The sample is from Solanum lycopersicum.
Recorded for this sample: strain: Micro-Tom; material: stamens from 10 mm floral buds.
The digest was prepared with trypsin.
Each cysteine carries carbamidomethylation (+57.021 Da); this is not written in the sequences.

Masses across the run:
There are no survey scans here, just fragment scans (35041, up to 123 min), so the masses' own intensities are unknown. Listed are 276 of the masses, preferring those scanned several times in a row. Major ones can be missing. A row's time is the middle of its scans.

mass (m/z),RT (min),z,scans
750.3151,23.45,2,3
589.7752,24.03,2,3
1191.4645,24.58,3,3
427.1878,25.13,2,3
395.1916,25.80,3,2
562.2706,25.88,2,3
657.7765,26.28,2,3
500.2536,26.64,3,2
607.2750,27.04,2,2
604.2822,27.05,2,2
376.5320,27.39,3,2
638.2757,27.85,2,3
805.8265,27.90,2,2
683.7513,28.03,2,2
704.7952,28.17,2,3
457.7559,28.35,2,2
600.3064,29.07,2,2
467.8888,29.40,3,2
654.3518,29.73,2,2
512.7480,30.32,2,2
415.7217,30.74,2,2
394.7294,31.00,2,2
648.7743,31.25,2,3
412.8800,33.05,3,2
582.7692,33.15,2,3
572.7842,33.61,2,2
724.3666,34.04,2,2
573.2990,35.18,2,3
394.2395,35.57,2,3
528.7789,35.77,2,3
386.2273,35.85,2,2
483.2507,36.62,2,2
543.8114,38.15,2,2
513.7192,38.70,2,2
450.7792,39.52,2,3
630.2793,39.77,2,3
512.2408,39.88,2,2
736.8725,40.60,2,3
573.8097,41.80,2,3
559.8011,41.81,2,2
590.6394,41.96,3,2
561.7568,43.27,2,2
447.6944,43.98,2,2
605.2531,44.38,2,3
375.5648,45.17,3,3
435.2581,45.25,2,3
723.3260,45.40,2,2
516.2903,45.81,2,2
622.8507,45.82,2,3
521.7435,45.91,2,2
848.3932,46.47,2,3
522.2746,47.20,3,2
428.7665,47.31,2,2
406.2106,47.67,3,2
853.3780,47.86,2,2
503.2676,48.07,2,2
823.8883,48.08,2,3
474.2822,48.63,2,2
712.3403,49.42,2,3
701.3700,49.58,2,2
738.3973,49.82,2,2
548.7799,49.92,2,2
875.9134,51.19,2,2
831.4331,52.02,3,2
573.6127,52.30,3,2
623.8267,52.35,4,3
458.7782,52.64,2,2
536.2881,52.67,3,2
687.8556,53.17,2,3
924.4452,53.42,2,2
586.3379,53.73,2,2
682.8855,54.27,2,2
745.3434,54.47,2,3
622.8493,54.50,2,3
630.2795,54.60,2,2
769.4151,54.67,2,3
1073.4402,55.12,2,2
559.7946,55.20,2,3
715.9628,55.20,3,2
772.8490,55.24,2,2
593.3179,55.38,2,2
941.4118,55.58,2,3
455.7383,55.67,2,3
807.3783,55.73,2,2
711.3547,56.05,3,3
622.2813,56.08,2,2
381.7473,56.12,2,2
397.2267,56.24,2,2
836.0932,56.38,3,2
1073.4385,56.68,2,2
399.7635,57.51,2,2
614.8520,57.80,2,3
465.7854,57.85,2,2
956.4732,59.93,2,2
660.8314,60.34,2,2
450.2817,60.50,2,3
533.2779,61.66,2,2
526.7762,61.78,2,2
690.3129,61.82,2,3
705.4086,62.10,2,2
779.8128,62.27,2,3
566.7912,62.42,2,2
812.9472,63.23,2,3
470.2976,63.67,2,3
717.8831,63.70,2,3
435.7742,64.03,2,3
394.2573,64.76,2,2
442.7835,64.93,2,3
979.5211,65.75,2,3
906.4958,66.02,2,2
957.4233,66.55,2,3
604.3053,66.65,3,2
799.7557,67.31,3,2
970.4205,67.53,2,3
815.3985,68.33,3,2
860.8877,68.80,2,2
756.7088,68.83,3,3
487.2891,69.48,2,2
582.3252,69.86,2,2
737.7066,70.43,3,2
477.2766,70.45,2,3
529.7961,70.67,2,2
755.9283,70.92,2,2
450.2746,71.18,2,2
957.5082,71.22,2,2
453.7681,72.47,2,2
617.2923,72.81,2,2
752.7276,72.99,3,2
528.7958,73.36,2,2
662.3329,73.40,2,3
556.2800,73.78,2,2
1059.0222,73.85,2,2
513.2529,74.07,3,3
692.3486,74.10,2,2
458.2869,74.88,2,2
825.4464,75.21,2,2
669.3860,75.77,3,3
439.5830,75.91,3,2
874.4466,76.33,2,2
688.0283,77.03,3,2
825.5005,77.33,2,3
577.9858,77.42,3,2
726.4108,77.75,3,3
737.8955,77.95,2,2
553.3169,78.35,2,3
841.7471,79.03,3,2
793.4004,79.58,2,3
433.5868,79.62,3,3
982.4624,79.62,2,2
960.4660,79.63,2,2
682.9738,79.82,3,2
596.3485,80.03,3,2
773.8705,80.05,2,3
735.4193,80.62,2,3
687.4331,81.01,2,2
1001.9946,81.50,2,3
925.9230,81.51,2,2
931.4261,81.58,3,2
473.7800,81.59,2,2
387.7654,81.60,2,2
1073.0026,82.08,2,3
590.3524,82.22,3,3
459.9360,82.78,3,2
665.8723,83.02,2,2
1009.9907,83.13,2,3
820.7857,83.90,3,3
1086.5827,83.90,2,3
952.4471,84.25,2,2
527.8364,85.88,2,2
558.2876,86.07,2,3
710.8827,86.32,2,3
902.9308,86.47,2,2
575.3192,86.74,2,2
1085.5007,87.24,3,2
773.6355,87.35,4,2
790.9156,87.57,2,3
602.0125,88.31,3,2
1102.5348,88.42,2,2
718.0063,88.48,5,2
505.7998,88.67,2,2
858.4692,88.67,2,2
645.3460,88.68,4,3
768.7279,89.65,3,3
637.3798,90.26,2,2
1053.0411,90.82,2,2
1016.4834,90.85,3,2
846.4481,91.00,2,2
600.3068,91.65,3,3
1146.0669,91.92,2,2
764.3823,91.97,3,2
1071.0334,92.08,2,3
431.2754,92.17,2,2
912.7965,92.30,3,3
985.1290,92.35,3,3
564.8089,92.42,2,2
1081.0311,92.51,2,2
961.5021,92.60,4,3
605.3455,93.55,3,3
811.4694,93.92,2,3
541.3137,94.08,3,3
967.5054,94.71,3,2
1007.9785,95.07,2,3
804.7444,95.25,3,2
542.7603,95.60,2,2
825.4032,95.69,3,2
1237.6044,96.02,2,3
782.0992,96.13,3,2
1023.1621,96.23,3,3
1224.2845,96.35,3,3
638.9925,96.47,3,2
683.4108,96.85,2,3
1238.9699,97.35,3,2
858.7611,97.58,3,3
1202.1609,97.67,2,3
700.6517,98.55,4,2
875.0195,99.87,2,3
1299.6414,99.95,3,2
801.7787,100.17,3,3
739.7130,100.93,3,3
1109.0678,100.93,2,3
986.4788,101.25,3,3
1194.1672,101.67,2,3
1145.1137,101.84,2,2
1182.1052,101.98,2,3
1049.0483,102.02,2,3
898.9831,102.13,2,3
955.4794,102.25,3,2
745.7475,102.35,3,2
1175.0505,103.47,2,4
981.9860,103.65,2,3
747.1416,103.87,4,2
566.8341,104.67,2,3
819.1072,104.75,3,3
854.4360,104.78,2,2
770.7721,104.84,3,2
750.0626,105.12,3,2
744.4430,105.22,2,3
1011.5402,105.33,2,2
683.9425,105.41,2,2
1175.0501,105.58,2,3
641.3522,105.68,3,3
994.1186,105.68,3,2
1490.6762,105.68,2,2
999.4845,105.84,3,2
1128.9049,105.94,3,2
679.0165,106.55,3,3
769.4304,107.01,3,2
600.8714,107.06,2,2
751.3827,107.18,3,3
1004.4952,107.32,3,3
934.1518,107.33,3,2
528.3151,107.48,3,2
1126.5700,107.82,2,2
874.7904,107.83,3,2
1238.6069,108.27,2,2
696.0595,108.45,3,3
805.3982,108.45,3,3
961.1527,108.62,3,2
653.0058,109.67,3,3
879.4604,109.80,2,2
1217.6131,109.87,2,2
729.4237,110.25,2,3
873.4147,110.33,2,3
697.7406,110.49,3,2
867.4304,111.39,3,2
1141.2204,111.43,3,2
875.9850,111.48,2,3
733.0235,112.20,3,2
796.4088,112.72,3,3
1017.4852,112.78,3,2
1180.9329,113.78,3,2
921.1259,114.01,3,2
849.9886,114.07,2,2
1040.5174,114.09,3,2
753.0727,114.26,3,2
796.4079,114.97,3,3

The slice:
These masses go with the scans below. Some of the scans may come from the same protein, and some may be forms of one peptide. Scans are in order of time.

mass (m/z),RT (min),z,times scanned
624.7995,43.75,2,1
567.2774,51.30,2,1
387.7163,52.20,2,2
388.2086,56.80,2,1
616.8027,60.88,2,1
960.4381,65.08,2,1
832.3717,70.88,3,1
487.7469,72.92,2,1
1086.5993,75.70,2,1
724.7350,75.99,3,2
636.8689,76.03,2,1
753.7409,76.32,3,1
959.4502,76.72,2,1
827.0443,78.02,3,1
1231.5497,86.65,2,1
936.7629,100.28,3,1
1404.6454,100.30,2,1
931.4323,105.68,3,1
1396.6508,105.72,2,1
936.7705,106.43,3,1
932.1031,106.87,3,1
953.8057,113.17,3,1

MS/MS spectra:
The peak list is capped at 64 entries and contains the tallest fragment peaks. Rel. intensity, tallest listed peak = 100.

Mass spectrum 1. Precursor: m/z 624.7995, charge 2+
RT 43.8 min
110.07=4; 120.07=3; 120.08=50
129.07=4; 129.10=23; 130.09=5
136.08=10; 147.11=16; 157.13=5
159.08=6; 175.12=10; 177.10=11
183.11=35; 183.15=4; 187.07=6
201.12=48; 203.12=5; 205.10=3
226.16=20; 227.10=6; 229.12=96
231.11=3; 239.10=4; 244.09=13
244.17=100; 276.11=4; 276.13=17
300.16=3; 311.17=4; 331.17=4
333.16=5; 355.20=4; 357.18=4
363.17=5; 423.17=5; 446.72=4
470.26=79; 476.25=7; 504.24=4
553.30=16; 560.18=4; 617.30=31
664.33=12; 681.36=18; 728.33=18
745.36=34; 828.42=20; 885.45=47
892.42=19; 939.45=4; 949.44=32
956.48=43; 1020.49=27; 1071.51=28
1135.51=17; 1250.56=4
Likeliest peptide: LDAGFQM[Oxidation]PEPK (confidence 99%)
Protein: Cupin type-1 domain-containing protein (LOC101264181, A0A3Q7JQU3)
Labelled peaks: 147.11 (y1); 244.17 (y2); 470.26 (y4); 617.30 (y5); 745.36 (y6); 892.42 (y7); 446.72 (y7++); 949.44 (y8); 1020.49 (y9); 1135.51 (y10); 229.12 (b2); 300.16 (b3); 357.18 (b4); 504.24 (b5); 129.10 (y1-H2O); 130.09 (y1-NH3); 226.16 (y2-H2O); 355.20 (y3-H2O); 553.30 (y5-CH4SO); 681.36 (y6-CH4SO); 728.33 (y6-NH3); 828.42 (y7-CH4SO); 885.45 (y8-CH4SO); 956.48 (y9-CH4SO); 1071.51 (y10-CH4SO); 201.12 (a2); 476.25 (a5); 129.07 (int. AG); 159.08 (int. DA-CO); 177.10 (int. GF-CO); 187.07 (int. DA); 205.10 (int. GF); 227.10 (int. PE); 244.09 (int. DAG); 276.13 (int. FQ); 333.16 (int. GFQ); 423.17 (int. FQM[Oxidation]); 120.08 (imm(F))

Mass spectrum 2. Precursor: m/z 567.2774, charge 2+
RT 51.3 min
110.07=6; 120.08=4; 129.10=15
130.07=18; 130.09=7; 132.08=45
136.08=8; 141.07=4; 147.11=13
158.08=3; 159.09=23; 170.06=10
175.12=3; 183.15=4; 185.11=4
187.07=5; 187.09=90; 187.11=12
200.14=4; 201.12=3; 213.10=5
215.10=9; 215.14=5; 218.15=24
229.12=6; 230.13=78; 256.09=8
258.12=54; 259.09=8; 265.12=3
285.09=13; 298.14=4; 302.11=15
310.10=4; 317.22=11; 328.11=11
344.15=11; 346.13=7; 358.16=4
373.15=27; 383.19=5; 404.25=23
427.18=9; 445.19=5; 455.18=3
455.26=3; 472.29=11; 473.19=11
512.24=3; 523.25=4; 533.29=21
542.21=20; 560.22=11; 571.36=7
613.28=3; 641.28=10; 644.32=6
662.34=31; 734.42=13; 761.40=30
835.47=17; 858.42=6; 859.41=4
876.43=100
Likeliest peptide: AWDVEESVAK (confidence 99%)
Protein: Cupin type-1 domain-containing protein (LOC101264181, A0A3Q7JQU3)
Labelled peaks: 147.11 (y1); 218.15 (y2); 317.22 (y3); 404.25 (y4); 533.29 (y5); 662.34 (y6); 761.40 (y7); 876.43 (y8); 258.12 (b2); 373.15 (b3); 129.10 (y1-H2O); 130.09 (y1-NH3); 200.14 (y2-H2O); 201.12 (y2-NH3); 644.32 (y6-H2O); 858.42 (y8-H2O); 523.25 (y9-NH3++); 230.13 (a2); 187.11 (int. SV); 215.10 (int. DV); 229.12 (int. VE); 259.09 (int. EE); 302.11 (int. WD); 328.11 (int. EES-H2O); 344.15 (int. DVE); 346.13 (int. EES); 358.16 (int. VEE); 445.19 (int. VEES); 473.19 (int. DVEE); 159.09 (imm(W))

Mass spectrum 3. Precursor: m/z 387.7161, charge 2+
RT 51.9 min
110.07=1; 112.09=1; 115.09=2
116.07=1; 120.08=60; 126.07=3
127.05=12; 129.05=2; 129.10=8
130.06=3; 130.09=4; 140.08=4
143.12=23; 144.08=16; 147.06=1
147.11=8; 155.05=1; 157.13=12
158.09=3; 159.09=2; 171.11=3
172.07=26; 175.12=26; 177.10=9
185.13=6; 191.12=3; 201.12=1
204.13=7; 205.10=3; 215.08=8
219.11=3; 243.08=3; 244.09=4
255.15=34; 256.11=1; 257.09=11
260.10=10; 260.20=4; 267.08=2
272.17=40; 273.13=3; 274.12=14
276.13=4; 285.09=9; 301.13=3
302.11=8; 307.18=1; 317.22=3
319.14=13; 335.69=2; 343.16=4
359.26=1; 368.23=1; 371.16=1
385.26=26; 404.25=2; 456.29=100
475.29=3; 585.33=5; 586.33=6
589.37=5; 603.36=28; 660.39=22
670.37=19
Likeliest peptide: NGFALPR (confidence 99%)
Protein: Cupin type-1 domain-containing protein (LOC101264181, A0A3Q7JQU3)
Labelled peaks: 175.12 (y1); 272.17 (y2); 385.26 (y3); 456.29 (y4); 603.36 (y5); 660.39 (y6); 172.07 (b2); 319.14 (b3); 158.09 (y1-NH3); 255.15 (y2-NH3); 368.23 (y3-NH3); 155.05 (b2-NH3); 301.13 (b3-H2O); 302.11 (b3-NH3); 144.08 (a2); 157.13 (int. AL-CO); 177.10 (int. GF-CO); 185.13 (int. AL); 191.12 (int. FA-CO); 205.10 (int. GF); 219.11 (int. FA); 276.13 (int. GFA); 112.09 (imm(R-NH3)); 120.08 (imm(F))

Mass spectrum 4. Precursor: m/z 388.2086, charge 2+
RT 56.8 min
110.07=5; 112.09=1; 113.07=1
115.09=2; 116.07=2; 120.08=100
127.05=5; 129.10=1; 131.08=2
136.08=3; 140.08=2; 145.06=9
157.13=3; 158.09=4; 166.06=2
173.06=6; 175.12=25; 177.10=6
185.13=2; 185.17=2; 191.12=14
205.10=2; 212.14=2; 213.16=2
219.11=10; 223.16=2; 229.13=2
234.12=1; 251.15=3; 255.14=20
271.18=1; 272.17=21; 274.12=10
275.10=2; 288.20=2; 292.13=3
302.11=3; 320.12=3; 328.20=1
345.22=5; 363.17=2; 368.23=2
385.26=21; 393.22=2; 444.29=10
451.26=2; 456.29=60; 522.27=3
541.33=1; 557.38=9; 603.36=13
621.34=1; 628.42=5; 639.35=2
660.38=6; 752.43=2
Compared with scan 3, this peptide measures about 0.99 Da heavier. The peaks in common include scan 3's y1, y2, y3, y4, y5 and y6. Moved by the same mass: scan 3's b2 to 173.06, b3 to 320.12.
Likeliest peptide: N[Deamidated]GFALPR (confidence 99%)
Protein: Cupin type-1 domain-containing protein (LOC101264181, A0A3Q7JQU3)
Labelled peaks: 175.12 (y1); 272.17 (y2); 385.26 (y3); 456.29 (y4); 603.36 (y5); 660.38 (y6); 173.06 (b2); 320.12 (b3); 158.09 (y1-NH3); 255.14 (y2-NH3); 368.23 (y3-NH3); 302.11 (b3-H2O); 145.06 (a2); 292.13 (a3); 157.13 (int. AL-CO); 177.10 (int. GF-CO); 185.13 (int. AL); 191.12 (int. FA-CO); 205.10 (int. GF); 219.11 (int. FA); 112.09 (imm(R-NH3)); 120.08 (imm(F))

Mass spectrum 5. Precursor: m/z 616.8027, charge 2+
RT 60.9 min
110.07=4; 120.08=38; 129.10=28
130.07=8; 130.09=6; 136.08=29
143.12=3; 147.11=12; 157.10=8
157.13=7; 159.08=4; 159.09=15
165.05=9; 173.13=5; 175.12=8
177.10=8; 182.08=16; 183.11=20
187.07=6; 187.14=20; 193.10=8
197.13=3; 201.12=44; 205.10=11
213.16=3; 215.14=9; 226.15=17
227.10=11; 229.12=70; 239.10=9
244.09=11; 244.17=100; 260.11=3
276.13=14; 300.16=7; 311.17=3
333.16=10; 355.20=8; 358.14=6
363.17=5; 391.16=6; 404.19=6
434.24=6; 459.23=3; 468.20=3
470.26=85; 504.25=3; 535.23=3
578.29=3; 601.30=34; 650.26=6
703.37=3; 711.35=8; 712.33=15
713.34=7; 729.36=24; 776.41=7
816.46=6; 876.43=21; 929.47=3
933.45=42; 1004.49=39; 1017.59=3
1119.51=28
Against scan 1, the neutral mass is about 15.99 Da lighter. Shared peaks include that scan's b2, b3, b5, y1, y2 and y4. Shifted by that mass: scan 1's y5 to 601.30, y6 to 729.36, y7 to 876.43, y8 to 933.45, y9 to 1004.49.
Likeliest peptide: LDAGFQMPEPK (confidence 99%)
Protein: Cupin type-1 domain-containing protein (LOC101264181, A0A3Q7JQU3)
Labelled peaks: 147.11 (y1); 244.17 (y2); 470.26 (y4); 601.30 (y5); 729.36 (y6); 876.43 (y7); 933.45 (y8); 1004.49 (y9); 1119.51 (y10); 229.12 (b2); 300.16 (b3); 504.25 (b5); 129.10 (y1-H2O); 130.09 (y1-NH3); 226.15 (y2-H2O); 355.20 (y3-H2O); 711.35 (y6-H2O); 201.12 (a2); 159.08 (int. DA-CO); 187.07 (int. DA); 227.10 (int. PE); 244.09 (int. DAG); 260.11 (int. QM); 276.13 (int. FQ); 333.16 (int. GFQ); 358.14 (int. MPE); 391.16 (int. DAGF); 404.19 (int. AGFQ); 120.08 (imm(F))

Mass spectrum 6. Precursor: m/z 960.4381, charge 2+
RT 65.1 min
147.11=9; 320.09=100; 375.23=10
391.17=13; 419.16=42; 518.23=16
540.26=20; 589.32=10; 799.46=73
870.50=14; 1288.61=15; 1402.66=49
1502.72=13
Likeliest peptide: DGM[Oxidation]VVNCEEAPLDVDIK (confidence 99%)
Protein: a variant or close relative of Cupin type-1 domain-containing protein (LOC101264181, A0A3Q7JQU3)
Labelled peaks: 147.11 (y1); 375.23 (y3); 589.32 (y5); 799.46 (y7); 870.50 (y8); 1288.61 (y11); 1402.66 (y12); 320.09 (b3); 419.16 (b4); 518.23 (b5); 391.17 (a4)

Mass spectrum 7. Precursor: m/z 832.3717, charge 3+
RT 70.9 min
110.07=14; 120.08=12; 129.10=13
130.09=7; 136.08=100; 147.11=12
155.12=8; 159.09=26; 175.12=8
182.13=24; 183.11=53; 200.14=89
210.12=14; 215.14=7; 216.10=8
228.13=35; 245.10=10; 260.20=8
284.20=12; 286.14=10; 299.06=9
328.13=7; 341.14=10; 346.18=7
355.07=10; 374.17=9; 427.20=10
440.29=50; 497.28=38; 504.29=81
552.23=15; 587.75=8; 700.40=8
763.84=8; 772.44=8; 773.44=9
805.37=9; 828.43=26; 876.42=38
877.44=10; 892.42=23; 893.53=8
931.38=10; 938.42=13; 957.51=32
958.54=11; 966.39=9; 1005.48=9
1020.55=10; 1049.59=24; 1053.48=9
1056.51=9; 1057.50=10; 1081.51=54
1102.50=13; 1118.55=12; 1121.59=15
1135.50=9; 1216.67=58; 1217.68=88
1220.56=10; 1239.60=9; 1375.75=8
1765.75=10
Likeliest peptide: QVYGGDGGSYHAWCPNELPM[Oxidation]LK (confidence 90%)
Protein: Cupin type-1 domain-containing protein (LOC101264181, A0A3Q7JQU3)
Labelled peaks: 147.11 (y1); 260.20 (y2); 504.29 (y4); 957.51 (y8); 938.42 (y16++); 228.13 (b2); 129.10 (y1-H2O); 130.09 (y1-NH3); 440.29 (y4-CH4SO); 210.12 (b2-H2O); 374.17 (b3-NH3); 966.39 (b10-H2O); 552.23 (b11-H2O++); 587.75 (b12-H2O++); 200.14 (a2); 341.14 (int. PNE); 110.07 (imm(H)); 136.08 (imm(Y)); 159.09 (imm(W))

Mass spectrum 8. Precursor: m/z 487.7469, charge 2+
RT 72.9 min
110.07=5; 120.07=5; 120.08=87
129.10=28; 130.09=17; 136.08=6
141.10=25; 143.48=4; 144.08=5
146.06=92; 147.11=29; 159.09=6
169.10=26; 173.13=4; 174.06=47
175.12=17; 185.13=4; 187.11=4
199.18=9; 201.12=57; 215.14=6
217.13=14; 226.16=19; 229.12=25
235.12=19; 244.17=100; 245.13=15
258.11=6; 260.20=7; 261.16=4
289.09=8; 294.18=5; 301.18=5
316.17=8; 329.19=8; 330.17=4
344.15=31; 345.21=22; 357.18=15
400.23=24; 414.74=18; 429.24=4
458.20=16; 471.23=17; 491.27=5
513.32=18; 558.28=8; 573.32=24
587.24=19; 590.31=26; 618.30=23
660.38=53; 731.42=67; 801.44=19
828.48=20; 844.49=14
Likeliest peptide: [Acetyl]-MDIDLTPK (confidence 99%)
Protein: Cupin type-1 domain-containing protein (LOC101264181, A0A3Q7JQU3)
Labelled peaks: 147.11 (y1); 244.17 (y2); 345.21 (y3); 573.32 (y5); 801.44 (y7); 174.06 (b1); 289.09 (b2); 129.10 (y1-H2O); 130.09 (y1-NH3); 226.16 (y2-H2O); 146.06 (a1); 330.17 (int. DLT); 344.15 (int. DID)

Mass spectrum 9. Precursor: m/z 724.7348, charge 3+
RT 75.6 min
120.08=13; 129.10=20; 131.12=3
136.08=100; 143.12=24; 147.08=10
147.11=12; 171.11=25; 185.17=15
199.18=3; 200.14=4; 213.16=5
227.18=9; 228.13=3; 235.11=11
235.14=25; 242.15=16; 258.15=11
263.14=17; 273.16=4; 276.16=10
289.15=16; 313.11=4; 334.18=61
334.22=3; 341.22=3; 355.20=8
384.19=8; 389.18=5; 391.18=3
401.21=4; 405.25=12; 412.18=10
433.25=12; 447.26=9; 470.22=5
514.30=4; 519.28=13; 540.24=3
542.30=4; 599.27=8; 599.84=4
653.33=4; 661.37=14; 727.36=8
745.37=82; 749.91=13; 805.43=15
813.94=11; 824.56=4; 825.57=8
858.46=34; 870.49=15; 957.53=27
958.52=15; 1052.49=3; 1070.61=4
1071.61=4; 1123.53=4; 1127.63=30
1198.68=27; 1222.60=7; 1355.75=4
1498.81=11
Likeliest peptide: VAYVLQGSGVAGIVLPEKDEK (confidence 99%)
Protein: Cupin type-1 domain-containing protein (LOC101264181, A0A3Q7JQU3)
Labelled peaks: 147.11 (y1); 276.16 (y2); 391.18 (y3); 519.28 (y4); 745.37 (y6); 858.46 (y7); 957.53 (y8); 1070.61 (y9); 1127.63 (y10); 1198.68 (y11); 599.84 (y11++); 1498.81 (y15); 749.91 (y15++); 813.94 (y16++); 870.49 (y17++); 171.11 (b2); 334.18 (b3); 433.25 (b4); 129.10 (y1-H2O); 258.15 (y2-H2O); 727.36 (y6-H2O); 805.43 (y16-NH3++); 143.12 (a2); 405.25 (a4); 185.17 (int. VL-CO); 213.16 (int. VL); 228.13 (int. GVA); 235.11 (int. AY); 235.14 (int. YV-CO); 242.15 (int. LQ); 263.14 (int. YV); 341.22 (int. VLQ); 355.20 (int. PEK); 447.26 (int. AYVL); 470.22 (int. PEKD); 599.27 (int. PEKDE); 136.08 (imm(Y)); 1071.61 (y9 iso1)

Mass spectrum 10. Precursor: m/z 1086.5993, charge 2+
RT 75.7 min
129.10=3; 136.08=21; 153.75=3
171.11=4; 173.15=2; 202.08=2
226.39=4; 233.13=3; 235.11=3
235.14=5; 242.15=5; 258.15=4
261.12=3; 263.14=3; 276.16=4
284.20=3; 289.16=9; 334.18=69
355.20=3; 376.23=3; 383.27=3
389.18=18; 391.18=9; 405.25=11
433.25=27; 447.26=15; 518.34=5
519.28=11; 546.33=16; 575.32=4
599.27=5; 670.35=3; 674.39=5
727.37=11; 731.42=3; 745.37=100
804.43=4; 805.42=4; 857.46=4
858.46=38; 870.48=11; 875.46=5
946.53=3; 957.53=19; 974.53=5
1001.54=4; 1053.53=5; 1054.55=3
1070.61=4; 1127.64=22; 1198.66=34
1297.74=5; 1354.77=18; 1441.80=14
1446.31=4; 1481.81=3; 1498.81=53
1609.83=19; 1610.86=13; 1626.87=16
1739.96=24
Same neutral mass as scan 9, at another charge and at about the same time. Recurring here: that scan's y6, y7, y8, y9, y10, y11, y15 and y17++.
Likeliest peptide: VAYVLQGSGVAGIVLPEKDEK (confidence 99%)
Protein: Cupin type-1 domain-containing protein (LOC101264181, A0A3Q7JQU3)
Labelled peaks: 276.16 (y2); 391.18 (y3); 519.28 (y4); 745.37 (y6); 858.46 (y7); 957.53 (y8); 1070.61 (y9); 1127.64 (y10); 1198.66 (y11); 1297.74 (y12); 1354.77 (y13); 1441.80 (y14); 1498.81 (y15); 1626.87 (y16); 1739.96 (y17); 870.48 (y17++); 1001.54 (y19++); 171.11 (b2); 334.18 (b3); 433.25 (b4); 546.33 (b5); 674.39 (b6); 731.42 (b7); 875.46 (b9); 974.53 (b10); 129.10 (y1-H2O); 258.15 (y2-H2O); 727.37 (y6-H2O); 1609.83 (y16-NH3); 805.42 (y16-NH3++); 857.46 (b9-H2O); 405.25 (a4); 518.34 (a5); 202.08 (int. GSG); 235.11 (int. AY); 235.14 (int. YV-CO); 242.15 (int. LQ); 263.14 (int. YV); 355.20 (int. PEK); 376.23 (int. YVL); 383.27 (int. GIVL); 447.26 (int. AYVL); 599.27 (int. PEKDE); 136.08 (imm(Y))

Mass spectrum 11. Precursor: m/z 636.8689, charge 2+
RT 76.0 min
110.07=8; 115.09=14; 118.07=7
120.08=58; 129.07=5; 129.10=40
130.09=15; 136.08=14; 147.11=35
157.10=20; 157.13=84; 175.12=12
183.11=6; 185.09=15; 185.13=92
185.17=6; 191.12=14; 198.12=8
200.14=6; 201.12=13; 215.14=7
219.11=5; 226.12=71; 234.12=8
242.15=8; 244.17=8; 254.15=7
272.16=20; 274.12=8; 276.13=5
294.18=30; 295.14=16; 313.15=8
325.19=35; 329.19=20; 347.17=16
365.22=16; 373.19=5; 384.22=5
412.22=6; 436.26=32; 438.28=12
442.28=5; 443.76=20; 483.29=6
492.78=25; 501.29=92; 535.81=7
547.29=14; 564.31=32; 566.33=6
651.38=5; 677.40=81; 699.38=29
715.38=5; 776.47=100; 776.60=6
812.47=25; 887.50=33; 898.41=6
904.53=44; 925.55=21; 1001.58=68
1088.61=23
Likeliest peptide: ALSPQVLQAAFK (confidence 99%)
Protein: a variant or close relative of Cupin type-1 domain-containing protein (LOC101264181, A0A3Q7JQU3)
Labelled peaks: 147.11 (y1); 294.18 (y2); 365.22 (y3); 436.26 (y4); 564.31 (y5); 677.40 (y6); 776.47 (y7); 904.53 (y8); 1001.58 (y9); 501.29 (y9++); 1088.61 (y10); 185.13 (b2); 272.16 (b3); 129.10 (y1-H2O); 130.09 (y1-NH3); 547.29 (y5-NH3); 887.50 (y8-NH3); 492.78 (y9-NH3++); 535.81 (y10-H2O++); 254.15 (b3-H2O); 157.13 (a2); 244.17 (a3); 157.10 (int. SP-CO); 183.11 (int. LS-H2O); 185.09 (int. SP); 191.12 (int. AF-CO); 198.12 (int. PQ-CO); 201.12 (int. LS); 219.11 (int. AF); 226.12 (int. PQ); 242.15 (int. LQ); 295.14 (int. SPQ-H2O); 313.15 (int. SPQ); 325.19 (int. PQV); 384.22 (int. LQAA); 412.22 (int. SPQV); 566.33 (int. PQVLQ); 120.08 (imm(F))

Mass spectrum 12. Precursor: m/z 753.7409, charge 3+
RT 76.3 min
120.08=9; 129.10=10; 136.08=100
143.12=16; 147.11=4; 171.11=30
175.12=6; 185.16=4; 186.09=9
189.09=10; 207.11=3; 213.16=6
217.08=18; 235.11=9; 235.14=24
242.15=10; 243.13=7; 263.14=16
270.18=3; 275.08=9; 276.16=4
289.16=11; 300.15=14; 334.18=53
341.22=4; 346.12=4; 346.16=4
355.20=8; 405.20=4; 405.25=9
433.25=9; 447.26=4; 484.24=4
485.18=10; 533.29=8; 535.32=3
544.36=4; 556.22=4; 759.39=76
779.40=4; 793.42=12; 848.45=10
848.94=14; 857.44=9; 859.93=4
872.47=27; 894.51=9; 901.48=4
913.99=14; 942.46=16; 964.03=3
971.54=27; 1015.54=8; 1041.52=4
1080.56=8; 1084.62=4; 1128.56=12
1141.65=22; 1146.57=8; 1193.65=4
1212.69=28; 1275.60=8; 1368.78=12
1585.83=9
Likeliest peptide: VAYVLQGCGVAGIVLPEKEEK (confidence 99%)
Protein: a variant or close relative of Cupin type-1 domain-containing protein (LOC101264181, A0A3Q7JQU3)
Labelled peaks: 147.11 (y1); 276.16 (y2); 405.20 (y3); 533.29 (y4); 759.39 (y6); 872.47 (y7); 971.54 (y8); 1084.62 (y9); 1141.65 (y10); 1212.69 (y11); 1368.78 (y13); 1585.83 (y15); 793.42 (y15++); 857.44 (y16++); 913.99 (y17++); 1080.56 (y20++); 171.11 (b2); 334.18 (b3); 433.25 (b4); 129.10 (y1-H2O); 848.45 (y16-H2O++); 143.12 (a2); 405.25 (a4); 185.16 (int. VL-CO); 186.09 (int. QG); 207.11 (int. AY-CO); 213.16 (int. VL); 235.11 (int. AY); 235.14 (int. YV-CO); 242.15 (int. LQ); 263.14 (int. YV); 270.18 (int. GIV); 275.08 (int. GCG); 341.22 (int. VLQ); 346.12 (int. QGC); 355.20 (int. PEK); 447.26 (int. AYVL); 484.24 (int. PEKE); 136.08 (imm(Y)); 848.94 (y16-H2O++ iso1)

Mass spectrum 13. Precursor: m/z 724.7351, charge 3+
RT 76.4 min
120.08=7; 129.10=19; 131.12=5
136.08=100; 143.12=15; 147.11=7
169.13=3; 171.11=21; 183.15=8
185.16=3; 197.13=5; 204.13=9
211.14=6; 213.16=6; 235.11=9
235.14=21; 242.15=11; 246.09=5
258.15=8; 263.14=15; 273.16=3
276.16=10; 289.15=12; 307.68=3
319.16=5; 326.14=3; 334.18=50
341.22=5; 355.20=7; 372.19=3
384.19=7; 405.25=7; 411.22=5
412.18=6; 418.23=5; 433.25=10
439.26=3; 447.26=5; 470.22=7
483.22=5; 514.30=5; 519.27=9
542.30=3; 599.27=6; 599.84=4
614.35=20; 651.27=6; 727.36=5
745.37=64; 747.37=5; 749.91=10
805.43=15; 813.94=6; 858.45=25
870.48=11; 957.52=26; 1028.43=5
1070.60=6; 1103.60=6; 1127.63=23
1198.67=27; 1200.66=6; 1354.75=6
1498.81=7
The same neutral mass as scan 10, at another charge. Recurring here: scan 10's y7, y8, y9, y10, y11, y13, y15 and y17++.
Likeliest peptide: VAYVLQGSGVAGIVLPEKDEK (confidence 99%)
Protein: Cupin type-1 domain-containing protein (LOC101264181, A0A3Q7JQU3)
Labelled peaks: 147.11 (y1); 276.16 (y2); 519.27 (y4); 745.37 (y6); 858.45 (y7); 957.52 (y8); 1070.60 (y9); 1127.63 (y10); 1198.67 (y11); 599.84 (y11++); 1354.75 (y13); 1498.81 (y15); 749.91 (y15++); 813.94 (y16++); 870.48 (y17++); 171.11 (b2); 334.18 (b3); 433.25 (b4); 129.10 (y1-H2O); 258.15 (y2-H2O); 727.36 (y6-H2O); 805.43 (y16-NH3++); 143.12 (a2); 405.25 (a4); 183.15 (int. LP-CO); 185.16 (int. VL-CO); 211.14 (int. LP); 213.16 (int. VL); 235.11 (int. AY); 235.14 (int. YV-CO); 242.15 (int. LQ); 263.14 (int. YV); 341.22 (int. VLQ); 355.20 (int. PEK); 439.26 (int. VLPE); 447.26 (int. AYVL); 470.22 (int. PEKD); 599.27 (int. PEKDE); 136.08 (imm(Y))

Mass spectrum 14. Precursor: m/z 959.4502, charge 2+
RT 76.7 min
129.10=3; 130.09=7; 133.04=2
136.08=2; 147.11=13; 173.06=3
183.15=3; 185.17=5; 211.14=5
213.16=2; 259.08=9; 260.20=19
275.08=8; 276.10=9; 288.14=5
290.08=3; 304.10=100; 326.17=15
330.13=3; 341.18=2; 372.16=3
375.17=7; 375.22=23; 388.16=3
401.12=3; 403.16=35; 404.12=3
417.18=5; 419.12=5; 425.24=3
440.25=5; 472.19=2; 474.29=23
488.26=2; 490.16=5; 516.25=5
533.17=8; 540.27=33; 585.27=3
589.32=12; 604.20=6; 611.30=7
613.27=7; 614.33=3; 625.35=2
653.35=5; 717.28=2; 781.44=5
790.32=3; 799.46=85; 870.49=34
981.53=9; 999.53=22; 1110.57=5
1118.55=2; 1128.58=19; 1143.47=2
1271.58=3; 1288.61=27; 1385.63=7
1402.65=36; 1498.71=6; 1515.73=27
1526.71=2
Likeliest peptide: DGMVLNCEEAPLDVDIK (confidence 99%)
Protein: Cupin type-1 domain-containing protein (LOC101264181, A0A3Q7JQU3)
Labelled peaks: 147.11 (y1); 260.20 (y2); 375.22 (y3); 474.29 (y4); 589.32 (y5); 799.46 (y7); 870.49 (y8); 999.53 (y9); 1128.58 (y10); 1288.61 (y11); 1402.65 (y12); 1515.73 (y13); 173.06 (b2); 304.10 (b3); 403.16 (b4); 516.25 (b5); 790.32 (b7); 129.10 (y1-H2O); 130.09 (y1-NH3); 781.44 (y7-H2O); 981.53 (y9-H2O); 1110.57 (y10-H2O); 1271.58 (y11-NH3); 1385.63 (y12-NH3); 1498.71 (y13-NH3); 613.27 (b6-NH3); 276.10 (a3); 375.17 (a4); 488.26 (a5); 183.15 (int. PL-CO); 185.17 (int. VL-CO); 211.14 (int. PL); 213.16 (int. VL); 275.08 (int. NC); 288.14 (int. GMV); 290.08 (int. CE); 326.17 (int. PLD); 330.13 (int. EEA); 388.16 (int. LNC); 401.12 (int. CEE-H2O); 404.12 (int. NCE); 419.12 (int. CEE); 425.24 (int. PLDV); 490.16 (int. CEEA); 533.17 (int. NCEE); 540.27 (int. PLDVD); 653.35 (int. PLDVDI); 133.04 (imm(C(cam)))

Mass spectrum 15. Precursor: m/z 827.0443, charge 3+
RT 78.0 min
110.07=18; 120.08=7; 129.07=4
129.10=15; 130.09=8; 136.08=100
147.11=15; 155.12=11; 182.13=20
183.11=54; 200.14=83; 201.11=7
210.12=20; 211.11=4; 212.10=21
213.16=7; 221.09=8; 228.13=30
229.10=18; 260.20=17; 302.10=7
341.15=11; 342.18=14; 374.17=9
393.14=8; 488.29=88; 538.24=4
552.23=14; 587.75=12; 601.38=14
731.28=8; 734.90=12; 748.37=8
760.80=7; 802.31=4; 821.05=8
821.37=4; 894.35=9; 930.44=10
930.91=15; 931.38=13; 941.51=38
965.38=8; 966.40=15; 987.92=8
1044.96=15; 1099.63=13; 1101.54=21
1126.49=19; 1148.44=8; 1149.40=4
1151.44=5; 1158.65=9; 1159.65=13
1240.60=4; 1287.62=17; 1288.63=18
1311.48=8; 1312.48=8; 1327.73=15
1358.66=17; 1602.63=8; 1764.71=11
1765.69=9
Compared with scan 7, the neutral mass is about 15.98 Da lighter. Shared peaks include scan 7's b2, y1 and y2. Shifted by that mass, divided by the ion's charge: scan 7's y8 to 941.51, y16++ to 930.44.
Likeliest peptide: QVYGGDGGSYHAWCPNELPMLK (confidence 99%)
Protein: Cupin type-1 domain-containing protein (LOC101264181, A0A3Q7JQU3)
Labelled peaks: 147.11 (y1); 260.20 (y2); 488.29 (y4); 601.38 (y5); 941.51 (y8); 1101.54 (y9); 1287.62 (y10); 1358.66 (y11); 748.37 (y12++); 930.44 (y16++); 1126.49 (y20++); 228.13 (b2); 129.10 (y1-H2O); 130.09 (y1-NH3); 210.12 (b2-H2O); 211.11 (b2-NH3); 374.17 (b3-NH3); 966.40 (b10-H2O); 552.23 (b11-H2O++); 587.75 (b12-H2O++); 760.80 (b14-H2O++); 931.38 (b17-NH3++); 987.92 (b18-NH3++); 200.14 (a2); 821.37 (p-NH3+++); 201.11 (int. PM-CO); 212.10 (int. PN); 221.09 (int. YG); 229.10 (int. PM); 341.15 (int. PNE); 342.18 (int. LPM); 393.14 (int. YGGD); 110.07 (imm(H)); 136.08 (imm(Y)); 1288.63 (y10 iso1)

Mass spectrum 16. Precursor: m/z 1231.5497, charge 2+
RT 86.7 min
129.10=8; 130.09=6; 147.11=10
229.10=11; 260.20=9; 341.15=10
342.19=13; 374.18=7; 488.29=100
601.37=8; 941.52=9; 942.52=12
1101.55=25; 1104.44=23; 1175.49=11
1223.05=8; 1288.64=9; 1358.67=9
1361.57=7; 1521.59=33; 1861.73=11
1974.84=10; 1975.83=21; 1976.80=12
Compared with scan 15, this peptide measures about 17.03 Da lighter. The peaks in common include scan 15's y1, y2, y4, y5, y8, y9 and y11.
Likeliest peptide: [Gln->pyro-Glu]-QVYGGDGGSYHAWCPNELPMLK (confidence 90%)
Protein: Cupin type-1 domain-containing protein (LOC101264181, A0A3Q7JQU3)
Labelled peaks: 147.11 (y1); 260.20 (y2); 488.29 (y4); 601.37 (y5); 941.52 (y8); 1101.55 (y9); 1358.67 (y11); 374.18 (b3); 1104.44 (b11); 1175.49 (b12); 1361.57 (b13); 1521.59 (b14); 1861.73 (b17); 1974.84 (b18); 129.10 (y1-H2O); 130.09 (y1-NH3); 1223.05 (p-NH3++); 229.10 (int. PM); 341.15 (int. PNE); 342.19 (int. LPM); 1975.83 (b18 iso1)

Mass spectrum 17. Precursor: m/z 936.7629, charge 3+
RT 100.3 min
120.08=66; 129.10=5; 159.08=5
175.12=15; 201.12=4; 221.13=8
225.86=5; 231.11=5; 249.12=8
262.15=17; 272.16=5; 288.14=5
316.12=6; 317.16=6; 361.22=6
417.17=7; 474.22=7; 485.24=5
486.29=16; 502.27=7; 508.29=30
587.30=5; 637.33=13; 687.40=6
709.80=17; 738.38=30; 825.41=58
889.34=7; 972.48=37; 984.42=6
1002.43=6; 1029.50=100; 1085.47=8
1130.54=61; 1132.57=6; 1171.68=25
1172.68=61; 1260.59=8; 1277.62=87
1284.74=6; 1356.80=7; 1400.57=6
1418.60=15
Likeliest peptide: AGSFTDM[Oxidation]YLTGSNGIFTGFSTEFVSR (confidence 99%)
Protein: Cupin type-1 domain-containing protein (LOC101264181, A0A3Q7JQU3)
Labelled peaks: 175.12 (y1); 262.15 (y2); 361.22 (y3); 508.29 (y4); 637.33 (y5); 738.38 (y6); 825.41 (y7); 972.48 (y8); 1029.50 (y9); 1130.54 (y10); 1277.62 (y11); 889.34 (b8); 1002.43 (b9); 1418.60 (b14); 1260.59 (y11-NH3); 984.42 (b9-H2O); 1085.47 (b10-H2O); 1400.57 (b14-H2O); 159.08 (int. TG); 221.13 (int. FT-CO); 231.11 (int. FT-H2O); 249.12 (int. FT); 272.16 (int. LTG); 316.12 (int. GSNG); 120.08 (imm(F))

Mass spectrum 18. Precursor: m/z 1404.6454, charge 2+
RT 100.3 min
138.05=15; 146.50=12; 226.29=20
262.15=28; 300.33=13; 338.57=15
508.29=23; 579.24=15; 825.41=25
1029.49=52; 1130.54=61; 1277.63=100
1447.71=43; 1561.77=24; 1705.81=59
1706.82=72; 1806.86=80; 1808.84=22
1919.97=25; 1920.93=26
The same neutral mass as scan 17, in a different charge state and at about the same time. The peaks in common include scan 17's y2, y4, y7, y9, y10 and y11.
Likeliest peptide: AGSFTDM[Oxidation]YLTGSNGIFTGFSTEFVSR (confidence 90%)
Protein: Cupin type-1 domain-containing protein (LOC101264181, A0A3Q7JQU3)
Labelled peaks: 262.15 (y2); 508.29 (y4); 825.41 (y7); 1029.49 (y9); 1130.54 (y10); 1277.63 (y11); 1447.71 (y13); 1561.77 (y14); 1705.81 (y16); 1806.86 (y17); 1919.97 (y18); 579.24 (b6); 1706.82 (y16 iso1)

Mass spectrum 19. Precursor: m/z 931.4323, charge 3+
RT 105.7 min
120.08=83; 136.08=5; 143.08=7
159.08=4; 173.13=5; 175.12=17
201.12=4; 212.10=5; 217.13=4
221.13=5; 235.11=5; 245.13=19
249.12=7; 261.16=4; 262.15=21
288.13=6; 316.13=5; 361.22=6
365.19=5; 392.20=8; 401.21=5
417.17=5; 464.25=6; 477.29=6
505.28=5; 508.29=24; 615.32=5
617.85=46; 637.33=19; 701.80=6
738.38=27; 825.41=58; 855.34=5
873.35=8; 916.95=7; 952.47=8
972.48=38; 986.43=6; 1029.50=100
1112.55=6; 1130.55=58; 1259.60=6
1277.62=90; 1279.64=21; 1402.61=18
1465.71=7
Compared with scan 17, this peptide measures about 15.99 Da lighter. The peaks in common include scan 17's y4, y5, y6, y7, y8, y9, y10 and y11. Shifted by that mass: scan 17's b8 to 873.35, b9 to 986.43, b14 to 1402.61.
Likeliest peptide: AGSFTDMYLTGSNGIFTGFSTEFVSR (confidence 99%)
Protein: Cupin type-1 domain-containing protein (LOC101264181, A0A3Q7JQU3)
Labelled peaks: 175.12 (y1); 262.15 (y2); 361.22 (y3); 508.29 (y4); 637.33 (y5); 738.38 (y6); 825.41 (y7); 972.48 (y8); 1029.50 (y9); 1130.55 (y10); 1277.62 (y11); 873.35 (b8); 986.43 (b9); 1402.61 (b14); 245.13 (y2-NH3); 1112.55 (y10-H2O); 1259.60 (y11-H2O); 855.34 (b8-H2O); 159.08 (int. TG); 221.13 (int. FT-CO); 235.11 (int. SF); 249.12 (int. FT); 261.16 (int. IF); 316.13 (int. GSNG); 120.08 (imm(F)); 136.08 (imm(Y))

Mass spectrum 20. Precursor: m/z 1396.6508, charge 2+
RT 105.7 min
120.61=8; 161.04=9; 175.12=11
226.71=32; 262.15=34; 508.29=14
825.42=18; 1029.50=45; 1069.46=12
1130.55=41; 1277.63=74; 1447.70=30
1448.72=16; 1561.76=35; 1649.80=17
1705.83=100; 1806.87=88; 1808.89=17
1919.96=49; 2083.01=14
The same neutral mass as scan 19, at another charge and at about the same time. The peaks in common include scan 19's y1, y2, y4, y7, y9, y10 and y11.
Likeliest peptide: AGSFTDMYLTGSNGIFTGFSTEFVSR (confidence 99%)
Protein: Cupin type-1 domain-containing protein (LOC101264181, A0A3Q7JQU3)
Labelled peaks: 175.12 (y1); 262.15 (y2); 508.29 (y4); 825.42 (y7); 1029.50 (y9); 1130.55 (y10); 1277.63 (y11); 1447.70 (y13); 1561.76 (y14); 1705.83 (y16); 1806.87 (y17); 1919.96 (y18); 2083.01 (y19); 1069.46 (b10-H2O)

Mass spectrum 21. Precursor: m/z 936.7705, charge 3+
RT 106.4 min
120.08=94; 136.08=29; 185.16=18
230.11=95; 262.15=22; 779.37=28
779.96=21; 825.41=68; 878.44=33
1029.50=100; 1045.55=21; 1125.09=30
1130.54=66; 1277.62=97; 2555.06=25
Same neutral mass as scan 18, at another charge, but 6 min later. The peaks in common include that scan's y2, y7, y9, y10 and y11.
Likeliest peptide: AGSFTDM[Oxidation]YLTGSNGIFTGFSTEFVSR (confidence 60%); or something unlisted (confidence 40%)
Protein: Cupin type-1 domain-containing protein (LOC101264181, A0A3Q7JQU3), if the peptide is right
Labelled peaks: 262.15 (y2); 825.41 (y7); 1029.50 (y9); 1130.54 (y10); 1277.62 (y11); 120.08 (imm(F)); 136.08 (imm(Y))

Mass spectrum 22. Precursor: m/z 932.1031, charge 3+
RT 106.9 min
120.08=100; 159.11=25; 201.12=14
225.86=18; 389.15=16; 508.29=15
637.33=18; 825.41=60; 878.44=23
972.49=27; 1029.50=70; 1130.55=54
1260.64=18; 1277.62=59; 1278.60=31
Likeliest peptide: AGSFTDMYLTGSNGIFTGFSTEFVSR selected as M+2 (confidence 85%); or something unlisted (confidence 15%)
Protein: Cupin type-1 domain-containing protein (LOC101264181, A0A3Q7JQU3)
Labelled peaks: 508.29 (y4); 637.33 (y5); 825.41 (y7); 972.49 (y8); 1029.50 (y9); 1130.55 (y10); 1277.62 (y11); 120.08 (imm(F))

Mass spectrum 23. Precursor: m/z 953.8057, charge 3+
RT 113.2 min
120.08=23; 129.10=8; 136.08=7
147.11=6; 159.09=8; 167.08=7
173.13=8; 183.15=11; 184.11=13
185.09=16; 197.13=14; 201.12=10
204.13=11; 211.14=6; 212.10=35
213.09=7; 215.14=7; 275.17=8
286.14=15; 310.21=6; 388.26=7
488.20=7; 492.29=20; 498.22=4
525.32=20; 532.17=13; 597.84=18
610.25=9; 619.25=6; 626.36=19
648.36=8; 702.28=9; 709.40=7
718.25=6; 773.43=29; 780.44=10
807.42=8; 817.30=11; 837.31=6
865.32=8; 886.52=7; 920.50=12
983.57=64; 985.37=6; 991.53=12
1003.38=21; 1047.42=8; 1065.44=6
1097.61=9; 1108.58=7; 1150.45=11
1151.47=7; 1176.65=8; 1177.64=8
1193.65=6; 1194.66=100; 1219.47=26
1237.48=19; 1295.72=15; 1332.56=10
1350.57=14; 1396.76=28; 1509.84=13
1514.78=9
Likeliest peptide: IGDPDGM[Oxidation]DWFSIITTPNPIFTHLAGK (confidence 99%)
Protein: a variant or close relative of Cupin type-1 domain-containing protein (LOC101264181, A0A3Q7JQU3)
Labelled peaks: 147.11 (y1); 204.13 (y2); 275.17 (y3); 388.26 (y4); 525.32 (y5); 626.36 (y6); 773.43 (y7); 886.52 (y8); 983.57 (y9); 492.29 (y9++); 1097.61 (y10); 1194.66 (y11); 597.84 (y11++); 1295.72 (y12); 648.36 (y12++); 1396.76 (y13); 1509.84 (y14); 286.14 (b3); 498.22 (b5); 702.28 (b7); 817.30 (b8); 1003.38 (b9); 1150.45 (b10); 1237.48 (b11); 1350.57 (b12); 129.10 (y1-H2O); 1176.65 (y11-H2O); 1177.64 (y11-NH3); 920.50 (y17-NH3++); 985.37 (b9-H2O); 1219.47 (b11-H2O); 1332.56 (b12-H2O); 173.13 (int. SI-CO); 183.15 (int. PI-CO); 184.11 (int. PN-CO); 185.09 (int. DP-CO); 197.13 (int. IT-H2O); 201.12 (int. SI); 211.14 (int. PI); 212.10 (int. PN); 213.09 (int. DP); 215.14 (int. IT); 532.17 (int. PDGM[Oxidation]D); 709.40 (int. PIFTHL); 718.25 (int. PDGM[Oxidation]DW); 120.08 (imm(F)); 159.09 (imm(W))

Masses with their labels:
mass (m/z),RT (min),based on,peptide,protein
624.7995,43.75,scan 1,LDAGFQM[Oxidation]PEPK,Cupin type-1 domain-containing protein (A0A3Q7JQU3)
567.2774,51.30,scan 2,AWDVEESVAK,Cupin type-1 domain-containing protein (A0A3Q7JQU3)
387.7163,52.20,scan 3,NGFALPR,Cupin type-1 domain-containing protein (A0A3Q7JQU3)
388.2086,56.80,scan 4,N[Deamidated]GFALPR,Cupin type-1 domain-containing protein (A0A3Q7JQU3)
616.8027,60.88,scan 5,LDAGFQMPEPK,Cupin type-1 domain-containing protein (A0A3Q7JQU3)
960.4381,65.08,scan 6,DGM[Oxidation]VVNCEEAPLDVDIK,a variant or close relative of Cupin type-1 domain-containing protein (A0A3Q7JQU3)
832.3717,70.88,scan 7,QVYGGDGGSYHAWCPNELPM[Oxidation]LK,Cupin type-1 domain-containing protein (A0A3Q7JQU3)
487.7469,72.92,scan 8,[Acetyl]-MDIDLTPK,Cupin type-1 domain-containing protein (A0A3Q7JQU3)
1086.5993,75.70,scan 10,VAYVLQGSGVAGIVLPEKDEK,Cupin type-1 domain-containing protein (A0A3Q7JQU3)
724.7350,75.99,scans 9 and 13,VAYVLQGSGVAGIVLPEKDEK,Cupin type-1 domain-containing protein (A0A3Q7JQU3)
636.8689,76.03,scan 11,ALSPQVLQAAFK,a variant or close relative of Cupin type-1 domain-containing protein (A0A3Q7JQU3)
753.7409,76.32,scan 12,VAYVLQGCGVAGIVLPEKEEK,a variant or close relative of Cupin type-1 domain-containing protein (A0A3Q7JQU3)
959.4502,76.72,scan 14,DGMVLNCEEAPLDVDIK,Cupin type-1 domain-containing protein (A0A3Q7JQU3)
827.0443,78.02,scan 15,QVYGGDGGSYHAWCPNELPMLK,Cupin type-1 domain-containing protein (A0A3Q7JQU3)
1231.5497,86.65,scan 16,[Gln->pyro-Glu]-QVYGGDGGSYHAWCPNELPMLK,Cupin type-1 domain-containing protein (A0A3Q7JQU3)
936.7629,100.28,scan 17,AGSFTDM[Oxidation]YLTGSNGIFTGFSTEFVSR,Cupin type-1 domain-containing protein (A0A3Q7JQU3)
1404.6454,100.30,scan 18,AGSFTDM[Oxidation]YLTGSNGIFTGFSTEFVSR,Cupin type-1 domain-containing protein (A0A3Q7JQU3)
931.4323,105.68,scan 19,AGSFTDMYLTGSNGIFTGFSTEFVSR,Cupin type-1 domain-containing protein (A0A3Q7JQU3)
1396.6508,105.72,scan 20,AGSFTDMYLTGSNGIFTGFSTEFVSR,Cupin type-1 domain-containing protein (A0A3Q7JQU3)
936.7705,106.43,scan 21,AGSFTDM[Oxidation]YLTGSNGIFTGFSTEFVSR (uncertain),"Cupin type-1 domain-containing protein (A0A3Q7JQU3), if the peptide is right"
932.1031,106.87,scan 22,AGSFTDMYLTGSNGIFTGFSTEFVSR selected as M+2,Cupin type-1 domain-containing protein (A0A3Q7JQU3)
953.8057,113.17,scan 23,IGDPDGM[Oxidation]DWFSIITTPNPIFTHLAGK,a variant or close relative of Cupin type-1 domain-containing protein (A0A3Q7JQU3)

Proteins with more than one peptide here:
- Scans 1, 2, 3, 4, 5, 6, 7, 8, 9, 10, 11, 12, 13, 14, 15, 16, 17, 18, 19, 20, 22 and 23: 12 peptides of Cupin type-1 domain-containing protein (LOC101264181, A0A3Q7JQU3) or of its close relatives. Scan 21 may belong here too.